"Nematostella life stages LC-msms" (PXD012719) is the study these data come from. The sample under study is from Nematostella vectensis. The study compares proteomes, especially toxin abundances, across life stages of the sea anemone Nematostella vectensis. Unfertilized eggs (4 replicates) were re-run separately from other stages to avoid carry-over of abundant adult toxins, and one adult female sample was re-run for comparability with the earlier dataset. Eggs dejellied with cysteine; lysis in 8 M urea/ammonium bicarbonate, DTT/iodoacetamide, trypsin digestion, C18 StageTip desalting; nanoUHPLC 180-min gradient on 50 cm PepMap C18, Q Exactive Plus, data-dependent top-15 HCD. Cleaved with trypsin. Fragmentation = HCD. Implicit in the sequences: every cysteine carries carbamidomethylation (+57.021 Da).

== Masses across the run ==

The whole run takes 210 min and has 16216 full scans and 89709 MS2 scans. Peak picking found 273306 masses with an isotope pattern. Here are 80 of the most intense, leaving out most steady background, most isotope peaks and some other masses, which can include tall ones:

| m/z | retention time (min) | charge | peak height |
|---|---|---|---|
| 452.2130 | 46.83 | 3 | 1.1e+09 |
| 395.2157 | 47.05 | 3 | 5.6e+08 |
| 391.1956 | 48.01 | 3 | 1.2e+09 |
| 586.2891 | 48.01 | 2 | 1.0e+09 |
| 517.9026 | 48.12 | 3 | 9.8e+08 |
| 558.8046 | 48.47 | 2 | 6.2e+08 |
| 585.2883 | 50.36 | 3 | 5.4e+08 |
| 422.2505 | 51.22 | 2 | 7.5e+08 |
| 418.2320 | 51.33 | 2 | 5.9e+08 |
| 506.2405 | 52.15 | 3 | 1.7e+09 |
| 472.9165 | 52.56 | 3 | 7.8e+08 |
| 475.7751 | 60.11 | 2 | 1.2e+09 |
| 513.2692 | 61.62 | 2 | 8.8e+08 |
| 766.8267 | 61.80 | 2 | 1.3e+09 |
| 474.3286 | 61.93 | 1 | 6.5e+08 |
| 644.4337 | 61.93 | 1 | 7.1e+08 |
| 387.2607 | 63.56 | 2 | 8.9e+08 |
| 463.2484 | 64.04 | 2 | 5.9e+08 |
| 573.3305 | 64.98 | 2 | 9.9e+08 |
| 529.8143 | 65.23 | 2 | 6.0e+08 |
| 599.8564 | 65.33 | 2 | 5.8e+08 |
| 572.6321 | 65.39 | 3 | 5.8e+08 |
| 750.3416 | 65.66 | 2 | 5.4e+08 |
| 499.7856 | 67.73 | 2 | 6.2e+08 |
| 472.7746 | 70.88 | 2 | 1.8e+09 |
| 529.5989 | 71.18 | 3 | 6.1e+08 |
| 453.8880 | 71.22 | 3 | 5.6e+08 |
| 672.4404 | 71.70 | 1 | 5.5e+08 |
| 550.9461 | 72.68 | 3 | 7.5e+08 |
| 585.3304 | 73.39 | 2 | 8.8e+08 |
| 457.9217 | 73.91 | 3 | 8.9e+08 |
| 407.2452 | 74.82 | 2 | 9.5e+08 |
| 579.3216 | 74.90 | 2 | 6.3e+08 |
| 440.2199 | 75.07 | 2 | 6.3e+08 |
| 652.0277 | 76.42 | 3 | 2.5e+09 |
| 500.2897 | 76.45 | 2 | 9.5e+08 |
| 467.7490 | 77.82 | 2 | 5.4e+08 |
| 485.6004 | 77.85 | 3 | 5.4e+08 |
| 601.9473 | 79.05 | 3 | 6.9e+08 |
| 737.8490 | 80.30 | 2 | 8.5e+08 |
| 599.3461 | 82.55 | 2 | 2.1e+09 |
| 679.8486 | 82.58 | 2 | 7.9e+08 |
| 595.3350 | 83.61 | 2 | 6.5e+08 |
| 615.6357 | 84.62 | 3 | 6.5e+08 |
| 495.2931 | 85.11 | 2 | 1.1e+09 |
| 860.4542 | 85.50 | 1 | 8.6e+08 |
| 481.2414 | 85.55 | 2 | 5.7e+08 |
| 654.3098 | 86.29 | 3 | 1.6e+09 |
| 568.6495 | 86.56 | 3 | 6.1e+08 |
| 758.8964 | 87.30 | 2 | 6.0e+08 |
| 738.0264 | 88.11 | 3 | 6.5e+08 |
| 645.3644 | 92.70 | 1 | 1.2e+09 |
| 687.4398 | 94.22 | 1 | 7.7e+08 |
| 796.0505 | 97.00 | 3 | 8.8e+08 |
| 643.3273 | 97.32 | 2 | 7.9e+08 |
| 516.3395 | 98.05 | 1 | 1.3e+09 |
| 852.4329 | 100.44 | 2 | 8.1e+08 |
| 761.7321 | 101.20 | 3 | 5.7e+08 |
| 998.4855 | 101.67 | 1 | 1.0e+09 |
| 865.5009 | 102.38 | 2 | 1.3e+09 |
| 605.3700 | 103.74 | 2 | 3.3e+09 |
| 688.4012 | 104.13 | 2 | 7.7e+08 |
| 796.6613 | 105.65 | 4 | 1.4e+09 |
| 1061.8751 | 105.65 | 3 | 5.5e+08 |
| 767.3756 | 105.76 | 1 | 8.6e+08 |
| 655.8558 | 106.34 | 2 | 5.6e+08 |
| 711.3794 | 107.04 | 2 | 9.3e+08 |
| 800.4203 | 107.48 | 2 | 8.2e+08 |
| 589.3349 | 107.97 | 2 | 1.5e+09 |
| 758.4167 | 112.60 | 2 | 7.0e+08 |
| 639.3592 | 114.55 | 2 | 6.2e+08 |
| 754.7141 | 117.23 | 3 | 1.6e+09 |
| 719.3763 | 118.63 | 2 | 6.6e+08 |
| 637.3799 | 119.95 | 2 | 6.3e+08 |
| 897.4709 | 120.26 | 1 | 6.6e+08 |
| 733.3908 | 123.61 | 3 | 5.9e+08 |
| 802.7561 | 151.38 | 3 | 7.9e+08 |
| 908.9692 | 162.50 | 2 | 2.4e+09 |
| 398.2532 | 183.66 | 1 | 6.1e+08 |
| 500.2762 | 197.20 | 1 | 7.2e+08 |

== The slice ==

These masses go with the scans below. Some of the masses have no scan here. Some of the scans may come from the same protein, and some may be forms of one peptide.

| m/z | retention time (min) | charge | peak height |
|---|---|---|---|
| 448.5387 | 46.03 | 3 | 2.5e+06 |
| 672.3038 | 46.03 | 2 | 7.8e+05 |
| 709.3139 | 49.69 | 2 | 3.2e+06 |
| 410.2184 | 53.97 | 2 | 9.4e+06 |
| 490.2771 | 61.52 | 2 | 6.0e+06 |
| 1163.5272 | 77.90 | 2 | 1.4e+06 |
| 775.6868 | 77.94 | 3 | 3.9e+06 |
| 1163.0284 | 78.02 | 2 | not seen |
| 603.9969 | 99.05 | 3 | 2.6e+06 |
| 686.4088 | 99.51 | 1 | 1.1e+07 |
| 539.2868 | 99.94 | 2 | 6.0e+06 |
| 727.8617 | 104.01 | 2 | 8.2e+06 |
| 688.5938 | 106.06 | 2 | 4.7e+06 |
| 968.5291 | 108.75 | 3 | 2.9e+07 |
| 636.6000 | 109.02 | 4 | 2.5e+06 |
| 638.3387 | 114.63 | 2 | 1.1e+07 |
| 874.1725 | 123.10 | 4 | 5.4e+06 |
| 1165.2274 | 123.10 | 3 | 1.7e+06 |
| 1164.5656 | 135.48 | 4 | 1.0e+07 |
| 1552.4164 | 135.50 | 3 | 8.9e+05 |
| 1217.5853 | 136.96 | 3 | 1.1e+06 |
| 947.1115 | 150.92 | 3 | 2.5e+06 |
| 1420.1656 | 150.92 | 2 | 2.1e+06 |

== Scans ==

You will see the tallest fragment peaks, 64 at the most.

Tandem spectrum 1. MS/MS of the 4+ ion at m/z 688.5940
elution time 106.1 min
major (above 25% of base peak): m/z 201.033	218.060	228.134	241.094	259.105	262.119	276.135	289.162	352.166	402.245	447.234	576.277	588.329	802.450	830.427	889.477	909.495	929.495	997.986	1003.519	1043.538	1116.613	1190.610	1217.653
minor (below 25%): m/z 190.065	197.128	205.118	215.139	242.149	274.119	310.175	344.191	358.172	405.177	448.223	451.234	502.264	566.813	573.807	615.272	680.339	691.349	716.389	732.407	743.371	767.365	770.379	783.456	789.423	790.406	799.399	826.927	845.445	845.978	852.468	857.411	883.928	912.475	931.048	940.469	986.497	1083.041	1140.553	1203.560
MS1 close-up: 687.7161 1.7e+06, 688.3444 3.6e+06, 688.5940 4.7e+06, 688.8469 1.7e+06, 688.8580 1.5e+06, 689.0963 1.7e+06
ID: GCFQEALKEGDGQLTLNSLIEHYK at M+1 - 90%
Source protein: JmjC domain-containing protein (NEMVEDRAFT_v1g244906, A7SFI3)
Marked peaks: a_2 190.07, b_2 218.06, y_2 310.18, internal-FQE 405.18, y_3 447.23, y_8 2+ 502.26, y_4 576.28, y_6 802.45, y_7 889.48, y_8-NH3 986.50, y_8 1003.52, y_9 1116.61, y_10 1217.65

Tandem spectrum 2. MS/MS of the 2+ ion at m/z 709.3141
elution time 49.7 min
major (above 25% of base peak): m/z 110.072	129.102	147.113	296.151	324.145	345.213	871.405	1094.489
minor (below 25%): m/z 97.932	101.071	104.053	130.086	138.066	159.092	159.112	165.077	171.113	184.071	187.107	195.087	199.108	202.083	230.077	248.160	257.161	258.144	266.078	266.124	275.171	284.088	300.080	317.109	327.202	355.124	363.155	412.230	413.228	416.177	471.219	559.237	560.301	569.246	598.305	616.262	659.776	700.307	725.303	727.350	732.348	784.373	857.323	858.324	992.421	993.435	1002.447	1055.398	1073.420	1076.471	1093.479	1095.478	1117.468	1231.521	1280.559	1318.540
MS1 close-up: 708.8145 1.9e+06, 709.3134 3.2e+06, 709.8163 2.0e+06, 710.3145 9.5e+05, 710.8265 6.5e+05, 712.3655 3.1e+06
ID: VSNDMSGEWHQK - 99%
Source protein: JmjC domain-containing protein (NEMVEDRAFT_v1g244906, A7SFI3)
Marked peaks: imm(Q) 101.07, imm(M) 104.05, imm(H) 110.07, y_1-H2O 129.10, y_1-NH3 130.09, y_1 147.11, imm(W) 159.09, a_2 159.11, internal-SN-H2O 184.07, b_2 187.11, internal-SN 202.08, internal-ND 230.08, y_2-H2O 257.16, y_2-NH3 258.14, internal-HQ 266.12, y_2 275.17, internal-WH-CO 296.15, internal-SND 317.11, internal-WH 324.15, y_3 412.23, b_4 416.18, y_9 2+ 559.24, y_4 598.31, y_10 2+ 616.26, y_11 2+ 659.78, precursor-H2O 2+ 700.31, y_5 727.35, y_6 784.37, y_7 871.41, y_8 1002.45, y_9 1117.47, y_10 1231.52, y_11 1318.54

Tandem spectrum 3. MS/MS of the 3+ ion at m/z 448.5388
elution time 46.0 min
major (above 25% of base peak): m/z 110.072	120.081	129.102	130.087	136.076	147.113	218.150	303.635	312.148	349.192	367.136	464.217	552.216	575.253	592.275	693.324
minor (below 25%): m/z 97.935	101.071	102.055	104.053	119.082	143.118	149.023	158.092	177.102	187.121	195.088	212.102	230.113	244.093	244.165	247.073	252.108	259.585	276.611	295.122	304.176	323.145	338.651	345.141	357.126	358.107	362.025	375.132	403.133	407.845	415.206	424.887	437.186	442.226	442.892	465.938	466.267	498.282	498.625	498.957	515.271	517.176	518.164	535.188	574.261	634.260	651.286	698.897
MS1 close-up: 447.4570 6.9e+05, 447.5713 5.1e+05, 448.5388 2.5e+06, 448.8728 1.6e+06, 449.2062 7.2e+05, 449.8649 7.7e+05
ID: NAHNDVTQDMAK - 99%
Source protein: folate gamma-glutamyl hydrolase (NEMVEDRAFT_v1g182128, A7RUK5)
Marked peaks: imm(Q) 101.07, imm(M) 104.05, imm(H) 110.07, y_1-H2O 129.10, y_1-NH3 130.09, y_1 147.11, a_2 158.09, internal-TQ-H2O 212.10, y_2 218.15, internal-TQ 230.11, internal-QD 244.09, internal-DM 247.07, internal-HN 252.11, b_5 2+ 276.61, b_3 323.15, y_6-NH3 2+ 338.65, internal-TQD 345.14, y_3 349.19, internal-HND 367.14, internal-QDM 375.13, b_4 437.19, y_4 464.22, b_5-NH3 535.19, b_5 552.22, y_5-H2O 574.26, y_5-NH3 575.25, y_5 592.28, b_6-NH3 634.26, b_6 651.29, y_6 693.32

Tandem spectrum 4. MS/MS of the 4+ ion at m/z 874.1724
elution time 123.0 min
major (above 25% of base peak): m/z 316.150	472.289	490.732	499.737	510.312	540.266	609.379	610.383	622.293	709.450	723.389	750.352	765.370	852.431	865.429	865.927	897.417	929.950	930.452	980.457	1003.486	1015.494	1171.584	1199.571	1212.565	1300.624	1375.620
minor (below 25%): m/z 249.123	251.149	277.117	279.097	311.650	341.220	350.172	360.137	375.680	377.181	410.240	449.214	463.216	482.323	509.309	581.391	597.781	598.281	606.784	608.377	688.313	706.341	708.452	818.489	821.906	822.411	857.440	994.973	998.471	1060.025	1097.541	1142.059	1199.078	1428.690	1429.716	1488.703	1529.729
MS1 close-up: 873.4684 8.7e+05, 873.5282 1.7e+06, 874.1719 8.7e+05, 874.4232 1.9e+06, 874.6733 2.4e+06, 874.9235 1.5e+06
ID: HIENQQFTVDYLFESLTQEGVYENHPSIR - 99%
Source protein: JmjC domain-containing protein (NEMVEDRAFT_v1g244906, A7SFI3)
Marked peaks: internal-FT 249.12, b_2 251.15, internal-FE 277.12, internal-DY 279.10, b_5 2+ 311.65, internal-TVD 316.15, b_6 2+ 375.68, internal-QFT 377.18, b_7 2+ 449.21, internal-FTVD 463.22, y_4 472.29, b_8-H2O 2+ 490.73, b_8 2+ 499.74, b_9-H2O 2+ 540.27, b_10-H2O 2+ 597.78, b_10-H2O 2+ iso1 598.28, b_10 2+ 606.78, b_5 622.29, b_11 2+ 688.31, y_12-NH3 2+ 706.34, y_6 723.39, b_6 750.35, y_13 2+ 765.37, y_14 2+ 821.91, y_14 2+ iso1 822.41, y_7 852.43, y_15 2+ 865.43, y_15 2+ iso1 865.93, b_7 897.42, y_16 2+ 929.95, y_16 2+ iso1 930.45, b_8-H2O 980.46, y_17-NH3 2+ 994.97, b_8 998.47, y_17 2+ 1003.49, y_8 1015.49, y_18 2+ 1060.03, b_9 1097.54, y_10 1171.58, y_20 2+ 1199.08, y_20 2+ iso1 1199.57, b_10 1212.57, y_11 1300.62, b_11 1375.62, y_12 1428.69, b_12 1488.70, y_13 1529.73

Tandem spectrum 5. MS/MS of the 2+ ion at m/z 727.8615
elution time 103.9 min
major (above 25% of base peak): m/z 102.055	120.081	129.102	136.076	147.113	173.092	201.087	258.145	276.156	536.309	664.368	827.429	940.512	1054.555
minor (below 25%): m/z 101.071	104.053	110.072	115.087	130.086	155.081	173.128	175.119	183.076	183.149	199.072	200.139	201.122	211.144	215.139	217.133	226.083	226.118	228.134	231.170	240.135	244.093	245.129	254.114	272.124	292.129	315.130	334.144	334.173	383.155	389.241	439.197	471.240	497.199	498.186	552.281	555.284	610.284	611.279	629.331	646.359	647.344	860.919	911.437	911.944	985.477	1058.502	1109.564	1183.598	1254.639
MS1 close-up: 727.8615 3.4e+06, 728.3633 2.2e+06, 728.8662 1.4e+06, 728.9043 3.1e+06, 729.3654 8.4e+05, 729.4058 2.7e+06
ID: EAAENLYQFLEK - 99%
Source protein: Uncharacterized protein (NEMVEDRAFT_v1g222210, A7T4H0)
Marked peaks: imm(Q) 101.07, a_1 102.06, imm(F) 120.08, y_1-H2O 129.10, y_1-NH3 130.09, imm(Y) 136.08, y_1 147.11, a_2 173.09, b_2-H2O 183.08, internal-NL-CO 200.14, b_2 201.09, internal-EN-H2O 226.08, internal-NL 228.13, internal-EN 244.09, b_3-H2O 254.11, y_2-H2O 258.15, b_3 272.12, y_2 276.16, internal-YQ 292.13, internal-AEN 315.13, b_4-H2O 383.16, y_3 389.24, internal-YQF 439.20, b_5-H2O 497.20, b_5-NH3 498.19, y_4 536.31, internal-LYQF 552.28, b_6-H2O 610.28, y_5-H2O 646.36, y_5-NH3 647.34, y_5 664.37, y_6 827.43, y_7 940.51, y_8 1054.56, y_9 1183.60, y_10 1254.64

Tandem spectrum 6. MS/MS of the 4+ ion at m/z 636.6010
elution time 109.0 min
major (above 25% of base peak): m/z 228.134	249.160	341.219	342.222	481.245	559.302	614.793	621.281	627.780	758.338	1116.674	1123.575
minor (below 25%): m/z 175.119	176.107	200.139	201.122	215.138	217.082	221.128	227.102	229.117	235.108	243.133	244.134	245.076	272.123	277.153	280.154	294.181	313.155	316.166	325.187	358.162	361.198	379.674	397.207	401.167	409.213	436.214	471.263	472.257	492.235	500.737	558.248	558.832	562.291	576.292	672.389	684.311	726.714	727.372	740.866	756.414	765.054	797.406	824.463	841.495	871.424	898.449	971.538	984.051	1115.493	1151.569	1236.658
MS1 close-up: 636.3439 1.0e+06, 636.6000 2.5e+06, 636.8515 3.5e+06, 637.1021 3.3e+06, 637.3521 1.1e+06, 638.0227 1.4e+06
ID: YIATQEEVDKHLPEILELFKK - 60%; else another sequence or form - 40%
Source protein: JmjC domain-containing protein (NEMVEDRAFT_v1g244906, A7SFI3), if the peptide is right
Marked peaks: a_2 249.16, b_2 277.15, y_9 2+ 558.83, y_19 3+ 756.41, y_16 2+ 984.05, y_9 1116.67

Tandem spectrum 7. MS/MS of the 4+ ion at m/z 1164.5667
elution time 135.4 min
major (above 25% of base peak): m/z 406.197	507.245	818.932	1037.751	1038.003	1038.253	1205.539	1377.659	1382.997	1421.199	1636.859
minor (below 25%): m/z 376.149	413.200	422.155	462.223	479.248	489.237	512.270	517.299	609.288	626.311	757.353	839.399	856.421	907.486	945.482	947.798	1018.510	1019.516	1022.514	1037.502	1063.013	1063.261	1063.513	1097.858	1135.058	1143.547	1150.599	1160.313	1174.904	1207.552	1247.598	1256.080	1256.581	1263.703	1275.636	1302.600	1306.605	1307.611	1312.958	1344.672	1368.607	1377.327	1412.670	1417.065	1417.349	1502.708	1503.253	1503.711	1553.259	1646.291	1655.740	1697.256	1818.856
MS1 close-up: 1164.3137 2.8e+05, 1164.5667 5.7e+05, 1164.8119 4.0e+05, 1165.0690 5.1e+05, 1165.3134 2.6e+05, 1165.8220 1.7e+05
ID: LEYTPLSDVNMVWTYPGHGPQTMGNLDPFELKDNYLQEIK at M+2 - 80%; else LEYTPLSDVN(deam)MVWTYPGHGPQTMGNLDPFELKDNYLQEIK at M+1 - 10%
The 1 Da shift has two readings: isotope or deamidation.
Source protein: JmjC domain-containing protein (NEMVEDRAFT_v1g244906, A7SFI3)
Marked peaks (best match): b_3 406.20, internal-PLSD 413.20, a_4 479.25, b_4-H2O 489.24, b_4 507.25, internal-PLSDV 512.27, y_4 517.30, internal-PLSDVN 626.31, y_13 2+ 818.93, y_7 907.49, y_25 3+ 947.80, b_9 1018.51, b_9 iso1 1019.52, y_8 1022.51, y_28 3+ 1097.86, y_9 1150.60, y_10 1263.70, y_22 2+ 1275.64, y_34 3+ 1312.96, y_36 3+ 1383.00, y_25-NH3 2+ 1412.67, y_25 2+ 1421.20, y_26 2+ 1502.71, y_27 2+ 1553.26, y_13 1636.86, y_28 2+ 1646.29

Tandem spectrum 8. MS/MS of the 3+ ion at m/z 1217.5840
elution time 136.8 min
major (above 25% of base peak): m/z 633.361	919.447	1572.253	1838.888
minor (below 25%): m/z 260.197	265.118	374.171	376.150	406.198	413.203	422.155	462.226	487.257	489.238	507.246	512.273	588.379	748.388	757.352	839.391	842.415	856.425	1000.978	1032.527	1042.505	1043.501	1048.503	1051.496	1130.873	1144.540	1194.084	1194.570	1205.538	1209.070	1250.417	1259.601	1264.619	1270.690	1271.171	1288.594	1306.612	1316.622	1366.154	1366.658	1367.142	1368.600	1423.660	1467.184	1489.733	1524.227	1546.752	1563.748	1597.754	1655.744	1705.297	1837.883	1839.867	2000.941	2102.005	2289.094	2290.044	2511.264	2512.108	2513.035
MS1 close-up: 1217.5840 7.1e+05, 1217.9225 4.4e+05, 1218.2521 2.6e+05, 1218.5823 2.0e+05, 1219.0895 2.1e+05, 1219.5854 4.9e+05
ID: LEYTPLSDVNMVWTYPGHGPQTMGNLDPFELK at M+1 - 99%
Source protein: JmjC domain-containing protein (NEMVEDRAFT_v1g244906, A7SFI3)
Marked peaks: y_2 260.20, internal-YT 265.12, internal-PFE 374.17, b_3 406.20, internal-PLSD 413.20, internal-PFEL 487.26, b_4-H2O 489.24, b_4 507.25, internal-PLSDV 512.27, y_5 633.36, y_6 748.39, y_15 2+ 842.42, b_8 919.45, y_18 2+ 1000.98, y_9 1032.53, y_19-H2O 2+ 1042.51, b_18-H2O 2+ 1043.50, y_19 2+ 1051.50, y_20 2+ 1144.54, y_21 2+ 1194.08, y_22 2+ 1259.60, y_11 1264.62, y_23 2+ 1316.62, y_24 2+ 1366.15, y_24 2+ iso1 1366.66, y_25 2+ 1423.66, y_26 2+ 1467.18, y_13 1489.73, y_14 1546.75, y_28-NH3 2+ 1563.75, y_28 2+ 1572.25, y_17 1837.88, y_17 iso1 1838.89, y_18 2000.94, y_19 2102.01

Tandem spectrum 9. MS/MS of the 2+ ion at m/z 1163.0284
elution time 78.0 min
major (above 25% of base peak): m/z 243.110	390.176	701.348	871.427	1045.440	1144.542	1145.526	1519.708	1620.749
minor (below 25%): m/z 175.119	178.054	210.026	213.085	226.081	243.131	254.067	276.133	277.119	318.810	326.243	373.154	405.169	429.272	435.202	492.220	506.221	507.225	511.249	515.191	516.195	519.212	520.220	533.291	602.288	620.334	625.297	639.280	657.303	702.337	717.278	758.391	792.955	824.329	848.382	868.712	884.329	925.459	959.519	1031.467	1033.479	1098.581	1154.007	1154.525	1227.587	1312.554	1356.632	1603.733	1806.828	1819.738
ID: NQFEWTYEENINHSSEAVK - 99%
Source protein: folate gamma-glutamyl hydrolase (NEMVEDRAFT_v1g182128, A7RUK5)
Marked peaks: b_2-NH3 226.08, b_2 243.11, b_3-NH3 373.15, b_3 390.18, b_4 519.21, y_5 533.29, y_6 620.33, y_8 871.43, y_17-NH3 2+ 1033.48, precursor-H2O 2+ 1154.01, precursor-NH3 2+ 1154.53, y_11 1227.59, y_12 1356.63, y_13 1519.71, y_14-NH3 1603.73, y_14 1620.75, y_15 1806.83

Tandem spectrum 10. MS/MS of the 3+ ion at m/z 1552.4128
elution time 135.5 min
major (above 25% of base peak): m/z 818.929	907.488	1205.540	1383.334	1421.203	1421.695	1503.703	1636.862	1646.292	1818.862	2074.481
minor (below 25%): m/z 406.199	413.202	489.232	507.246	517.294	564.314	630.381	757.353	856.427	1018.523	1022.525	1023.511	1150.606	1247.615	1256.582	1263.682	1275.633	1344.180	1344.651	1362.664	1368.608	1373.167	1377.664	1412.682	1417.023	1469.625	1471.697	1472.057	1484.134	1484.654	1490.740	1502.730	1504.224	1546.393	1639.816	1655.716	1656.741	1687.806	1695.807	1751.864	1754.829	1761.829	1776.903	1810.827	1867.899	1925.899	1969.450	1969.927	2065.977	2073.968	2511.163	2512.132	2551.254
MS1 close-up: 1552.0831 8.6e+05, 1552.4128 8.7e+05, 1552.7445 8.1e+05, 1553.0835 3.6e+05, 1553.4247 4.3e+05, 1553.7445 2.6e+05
ID: LEYTPLSDVNMVWTYPGHGPQTMGN(deam)LDPFELKDNYLQEIK at M+1 - 65%; else LEYTPLSDVNMVWTYPGHGPQ(deam)TMGNLDPFELKDNYLQEIK at M+1 - 20%; else LEYTPLSDVN(deam)MVWTYPGHGPQTMGNLDPFELKDNYLQEIK at M+1 - 5%; else another sequence or form - 10%
Source protein: JmjC domain-containing protein (NEMVEDRAFT_v1g244906, A7SFI3)
Marked peaks (best match): b_3 406.20, internal-PLSD 413.20, b_4-H2O 489.23, b_4 507.25, y_4 517.29, y_5 630.38, y_13 2+ 818.93, y_7 907.49, b_9 1018.52, y_8 1022.53, y_9 1150.61, y_21 2+ 1247.62, y_10 1263.68, y_23 2+ 1344.65, b_12 1362.66, y_24 2+ 1373.17, y_25-H2O 2+ 1412.68, y_37 3+ 1417.02, y_25 2+ 1421.70, precursor-NH3 3+ 1546.39, y_13 1636.86, y_29-NH3 2+ 1687.81, y_14 1751.86, y_30 2+ 1761.83, y_31 2+ 1818.86, y_33 2+ 1925.90, y_34 2+ 1969.45, y_36-NH3 2+ 2065.98, y_36 2+ 2074.48, y_22 2551.25

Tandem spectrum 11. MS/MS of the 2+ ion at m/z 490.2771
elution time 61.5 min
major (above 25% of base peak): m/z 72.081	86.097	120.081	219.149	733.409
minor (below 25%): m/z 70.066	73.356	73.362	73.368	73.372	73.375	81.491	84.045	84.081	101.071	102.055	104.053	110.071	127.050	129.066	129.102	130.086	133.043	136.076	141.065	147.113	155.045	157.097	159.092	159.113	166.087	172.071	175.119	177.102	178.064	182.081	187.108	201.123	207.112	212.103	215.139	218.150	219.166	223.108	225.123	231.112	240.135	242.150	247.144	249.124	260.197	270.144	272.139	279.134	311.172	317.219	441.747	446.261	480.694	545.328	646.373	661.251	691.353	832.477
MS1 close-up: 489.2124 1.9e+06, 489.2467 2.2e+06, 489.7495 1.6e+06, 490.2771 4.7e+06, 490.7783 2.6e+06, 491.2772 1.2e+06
ID: FVSTVEGLK - 99%
Source protein: folate gamma-glutamyl hydrolase (NEMVEDRAFT_v1g182128, A7RUK5)
Marked peaks: imm(V) 72.08, imm(E-H2O) 84.05, imm(K-NH3) 84.08, imm(L/I) 86.10, imm(E) 102.06, imm(F) 120.08, y_1-H2O 129.10, y_1-NH3 130.09, y_1 147.11, internal-VS-CO 159.11, internal-VS 187.11, internal-TV 201.12, a_2 219.15, b_2 247.14, y_2 260.20, y_3 317.22, y_4 446.26, y_5 545.33, y_6 646.37, y_7 733.41, y_8 832.48

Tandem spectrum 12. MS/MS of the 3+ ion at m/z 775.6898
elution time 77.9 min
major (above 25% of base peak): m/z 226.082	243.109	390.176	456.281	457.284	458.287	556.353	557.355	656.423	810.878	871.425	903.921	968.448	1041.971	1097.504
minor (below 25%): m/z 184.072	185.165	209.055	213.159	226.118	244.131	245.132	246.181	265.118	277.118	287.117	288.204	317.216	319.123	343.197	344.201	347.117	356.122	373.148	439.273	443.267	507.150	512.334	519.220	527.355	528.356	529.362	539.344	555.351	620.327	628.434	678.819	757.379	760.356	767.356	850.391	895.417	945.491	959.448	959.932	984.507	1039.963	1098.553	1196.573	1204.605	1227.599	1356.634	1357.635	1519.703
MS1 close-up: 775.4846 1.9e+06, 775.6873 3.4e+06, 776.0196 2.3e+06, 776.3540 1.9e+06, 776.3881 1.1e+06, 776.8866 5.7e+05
Same neutral mass as scan 9, in a different charge state and at about the same time. Recurring here: scan 9's b_2, b_3, b_4, y_6, y_8, y_11, y_12 and y_13.
ID: NQFEWTYEENINHSSEAVK - 90%
Source protein: folate gamma-glutamyl hydrolase (NEMVEDRAFT_v1g182128, A7RUK5)
Marked peaks: b_2-NH3 226.08, b_2 243.11, y_2 246.18, internal-TY 265.12, internal-FE 277.12, y_3 317.22, b_3-NH3 373.15, b_3 390.18, b_4 519.22, y_6 620.33, y_12 2+ 678.82, y_7 757.38, y_13 2+ 760.36, y_14 2+ 810.88, y_8 871.43, y_15-NH3 2+ 895.42, y_15 2+ 903.92, y_16-H2O 2+ 959.45, y_16-NH3 2+ 959.93, y_16 2+ 968.45, y_9 984.51, y_17 2+ 1041.97, y_18-NH3 2+ 1097.50, y_10 1098.55, y_11 1227.60, y_12 1356.63, y_12 iso1 1357.64, y_13 1519.70

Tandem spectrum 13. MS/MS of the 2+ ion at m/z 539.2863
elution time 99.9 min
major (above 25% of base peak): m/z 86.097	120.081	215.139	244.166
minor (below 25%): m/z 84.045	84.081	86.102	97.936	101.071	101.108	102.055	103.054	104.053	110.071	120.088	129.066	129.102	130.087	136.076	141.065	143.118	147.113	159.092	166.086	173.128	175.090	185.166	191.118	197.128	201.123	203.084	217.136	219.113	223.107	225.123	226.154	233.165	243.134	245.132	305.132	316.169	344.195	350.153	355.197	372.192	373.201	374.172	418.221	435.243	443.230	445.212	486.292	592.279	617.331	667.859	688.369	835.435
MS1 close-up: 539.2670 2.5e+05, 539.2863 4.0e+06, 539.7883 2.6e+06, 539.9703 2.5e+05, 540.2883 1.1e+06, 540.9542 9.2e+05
ID: ELFAMLEPK - 99%
Source protein: JmjC domain-containing protein (NEMVEDRAFT_v1g244906, A7SFI3)
Marked peaks: imm(E-H2O) 84.05, imm(K-NH3) 84.08, imm(L/I) 86.10, imm(K) 101.11, a_1 102.06, imm(M) 104.05, imm(F) 120.08, y_1-H2O 129.10, y_1-NH3 130.09, y_1 147.11, internal-AM-CO 175.09, internal-FA-CO 191.12, internal-AM 203.08, a_2 215.14, internal-ML-CO 217.14, internal-FA 219.11, b_2-H2O 225.12, y_2-H2O 226.15, b_2 243.13, y_2 244.17, internal-ML 245.13, internal-AML 316.17, internal-FAM 350.15, y_3-H2O 355.20, b_3-H2O 372.19, internal-MLE 374.17, y_7 2+ 418.22, b_4-H2O 443.23, internal-AMLE 445.21, y_4 486.29, b_5 592.28, y_5 617.33, y_6 688.37, y_7 835.44

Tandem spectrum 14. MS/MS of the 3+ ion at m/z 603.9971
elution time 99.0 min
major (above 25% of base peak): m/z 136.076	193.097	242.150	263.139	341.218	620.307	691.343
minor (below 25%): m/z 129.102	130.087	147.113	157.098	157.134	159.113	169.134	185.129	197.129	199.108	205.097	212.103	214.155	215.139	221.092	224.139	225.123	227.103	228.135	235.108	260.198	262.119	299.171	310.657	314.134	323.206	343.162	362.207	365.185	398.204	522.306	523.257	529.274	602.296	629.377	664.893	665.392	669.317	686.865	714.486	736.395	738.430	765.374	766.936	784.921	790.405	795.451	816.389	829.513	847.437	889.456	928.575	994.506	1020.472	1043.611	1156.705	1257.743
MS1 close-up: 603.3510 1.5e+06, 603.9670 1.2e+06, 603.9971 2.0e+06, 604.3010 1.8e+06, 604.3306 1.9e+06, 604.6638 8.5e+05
ID: GYGGFATLDVDKVNLIK - 99%
Source protein: JmjC domain-containing protein (NEMVEDRAFT_v1g244906, A7SFI3)
Marked peaks: y_1-H2O 129.10, y_1-NH3 130.09, imm(Y) 136.08, y_1 147.11, a_2 193.10, b_2 221.09, y_2 260.20, internal-GGF 262.12, internal-NLI 341.22, y_9 2+ 522.31, y_11 2+ 629.38, y_12 2+ 664.89, y_12 2+ iso1 665.39, y_6 714.49, y_13 2+ 738.43, y_14 2+ 766.94, y_15 2+ 795.45, y_7 829.51, y_8 928.58, y_9 1043.61, y_10 1156.71, y_11 1257.74

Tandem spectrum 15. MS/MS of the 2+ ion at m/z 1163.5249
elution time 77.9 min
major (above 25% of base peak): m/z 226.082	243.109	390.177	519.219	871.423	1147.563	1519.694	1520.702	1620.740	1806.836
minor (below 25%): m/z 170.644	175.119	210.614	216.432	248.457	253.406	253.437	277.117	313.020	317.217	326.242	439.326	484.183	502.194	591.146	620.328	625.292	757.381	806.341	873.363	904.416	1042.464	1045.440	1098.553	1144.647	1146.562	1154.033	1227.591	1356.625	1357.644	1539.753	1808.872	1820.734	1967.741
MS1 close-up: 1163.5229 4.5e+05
ID: NQFEWTYEENINHSSEAVK at M+1 - 99%
Source protein: folate gamma-glutamyl hydrolase (NEMVEDRAFT_v1g182128, A7RUK5)
Marked peaks: b_2-NH3 226.08, b_2 243.11, internal-FE 277.12, y_3 317.22, b_3 390.18, b_4-NH3 502.19, b_4 519.22, y_6 620.33, y_7 757.38, b_6 806.34, y_8 871.42, y_10 1098.55, precursor-H2O 2+ 1154.03, y_11 1227.59, y_12 1356.63, y_13 1519.69, y_13 iso1 1520.70, y_14 1620.74, y_15 1806.84

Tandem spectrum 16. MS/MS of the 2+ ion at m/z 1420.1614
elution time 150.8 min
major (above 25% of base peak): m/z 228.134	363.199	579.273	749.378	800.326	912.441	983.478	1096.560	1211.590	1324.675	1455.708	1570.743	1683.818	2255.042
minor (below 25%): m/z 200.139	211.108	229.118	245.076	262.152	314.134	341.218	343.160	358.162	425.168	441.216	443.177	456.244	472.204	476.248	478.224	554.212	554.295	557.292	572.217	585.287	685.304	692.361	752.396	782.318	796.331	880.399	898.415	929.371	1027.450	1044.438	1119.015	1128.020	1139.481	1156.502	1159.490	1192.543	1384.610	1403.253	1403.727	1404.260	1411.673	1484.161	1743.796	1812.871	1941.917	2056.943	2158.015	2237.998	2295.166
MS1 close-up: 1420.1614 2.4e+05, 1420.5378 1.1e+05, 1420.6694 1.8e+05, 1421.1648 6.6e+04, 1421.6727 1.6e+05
ID: LNLDEPTDEELDMLDLAYGLTDTSR - 99%
Source protein: 2Fe-2S ferredoxin-type domain-containing protein (NEMVEDRAFT_v1g102219, A7S2M1)
Marked peaks: a_2 200.14, b_2-NH3 211.11, b_2 228.13, internal-LD 229.12, internal-DE 245.08, y_2 262.15, internal-PTD 314.13, b_3 341.22, internal-NLD 343.16, internal-LDE 358.16, y_3 363.20, internal-DEPT 443.18, b_4 456.24, internal-NLDE 472.20, y_4 478.22, a_5 557.29, internal-PTDEE 572.22, y_5 579.27, b_5 585.29, internal-PTDEEL 685.30, y_6 692.36, y_7 749.38, b_8-H2O 880.40, b_8 898.42, y_8 912.44, y_9 983.48, b_9 1027.45, y_10 1096.56, y_20-H2O 2+ 1119.02, y_20 2+ 1128.02, b_10-NH3 1139.48, b_10 1156.50, y_21 2+ 1192.54, y_11 1211.59, y_12 1324.68, b_12 1384.61, y_13 1455.71, y_14 1570.74, y_15 1683.82, y_16 1812.87, y_17 1941.92, y_18 2056.94, y_20-NH3 2238.00, y_20 2255.04

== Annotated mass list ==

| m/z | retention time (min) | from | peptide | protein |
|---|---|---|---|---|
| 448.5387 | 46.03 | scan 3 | NAHNDVTQDMAK | folate gamma-glutamyl hydrolase (A7RUK5) |
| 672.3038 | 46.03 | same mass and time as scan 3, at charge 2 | NAHNDVTQDMAK | folate gamma-glutamyl hydrolase (A7RUK5) |
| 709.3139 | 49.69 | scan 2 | VSNDMSGEWHQK | JmjC domain-containing protein (A7SFI3) |
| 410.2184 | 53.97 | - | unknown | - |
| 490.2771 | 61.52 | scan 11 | FVSTVEGLK | folate gamma-glutamyl hydrolase (A7RUK5) |
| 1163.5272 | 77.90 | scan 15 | NQFEWTYEENINHSSEAVK at M+1 | folate gamma-glutamyl hydrolase (A7RUK5) |
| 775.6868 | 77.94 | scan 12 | NQFEWTYEENINHSSEAVK | folate gamma-glutamyl hydrolase (A7RUK5) |
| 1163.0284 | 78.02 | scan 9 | NQFEWTYEENINHSSEAVK | folate gamma-glutamyl hydrolase (A7RUK5) |
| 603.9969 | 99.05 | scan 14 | GYGGFATLDVDKVNLIK | JmjC domain-containing protein (A7SFI3) |
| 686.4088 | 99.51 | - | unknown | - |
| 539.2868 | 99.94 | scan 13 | ELFAMLEPK | JmjC domain-containing protein (A7SFI3) |
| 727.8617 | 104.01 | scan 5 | EAAENLYQFLEK | Uncharacterized protein (A7T4H0) |
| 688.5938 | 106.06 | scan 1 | GCFQEALKEGDGQLTLNSLIEHYK at M+1 | JmjC domain-containing protein (A7SFI3) |
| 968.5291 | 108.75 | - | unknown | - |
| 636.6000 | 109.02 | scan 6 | YIATQEEVDKHLPEILELFKK (uncertain) | JmjC domain-containing protein (A7SFI3), if the peptide is right |
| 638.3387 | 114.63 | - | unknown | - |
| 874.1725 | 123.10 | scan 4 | HIENQQFTVDYLFESLTQEGVYENHPSIR | JmjC domain-containing protein (A7SFI3) |
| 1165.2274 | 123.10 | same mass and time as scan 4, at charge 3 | HIENQQFTVDYLFESLTQEGVYENHPSIR | JmjC domain-containing protein (A7SFI3) |
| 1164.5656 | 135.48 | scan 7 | LEYTPLSDVNMVWTYPGHGPQTMGNLDPFELKDNYLQEIK at M+2 (uncertain) | JmjC domain-containing protein (A7SFI3) |
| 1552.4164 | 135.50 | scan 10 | LEYTPLSDVNMVWTYPGHGPQTMGN(deam)LDPFELKDNYLQEIK at M+1 (uncertain) | JmjC domain-containing protein (A7SFI3) |
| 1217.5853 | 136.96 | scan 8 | LEYTPLSDVNMVWTYPGHGPQTMGNLDPFELK at M+1 | JmjC domain-containing protein (A7SFI3) |
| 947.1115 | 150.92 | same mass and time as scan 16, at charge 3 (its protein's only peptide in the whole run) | LNLDEPTDEELDMLDLAYGLTDTSR | 2Fe-2S ferredoxin-type domain-containing protein (A7S2M1) (rests on one peptide) |
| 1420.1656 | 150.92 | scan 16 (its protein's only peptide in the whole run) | LNLDEPTDEELDMLDLAYGLTDTSR | 2Fe-2S ferredoxin-type domain-containing protein (A7S2M1) (rests on one peptide) |

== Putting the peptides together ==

- Scans 1, 2, 4, 7, 8, 10, 13 and 14: 7 peptides of JmjC domain-containing protein (NEMVEDRAFT_v1g244906, A7SFI3). These scans cover residues 211-227, 287-355, 416-439, 450-458 and 484-495 of its 526 residues. Scan 6 may belong here too.
- Scans 3, 9, 11, 12 and 15: 3 peptides of folate gamma-glutamyl hydrolase (NEMVEDRAFT_v1g182128, A7RUK5). These scans cover residues 180-191, 233-241 and 254-272 of its 324 residues.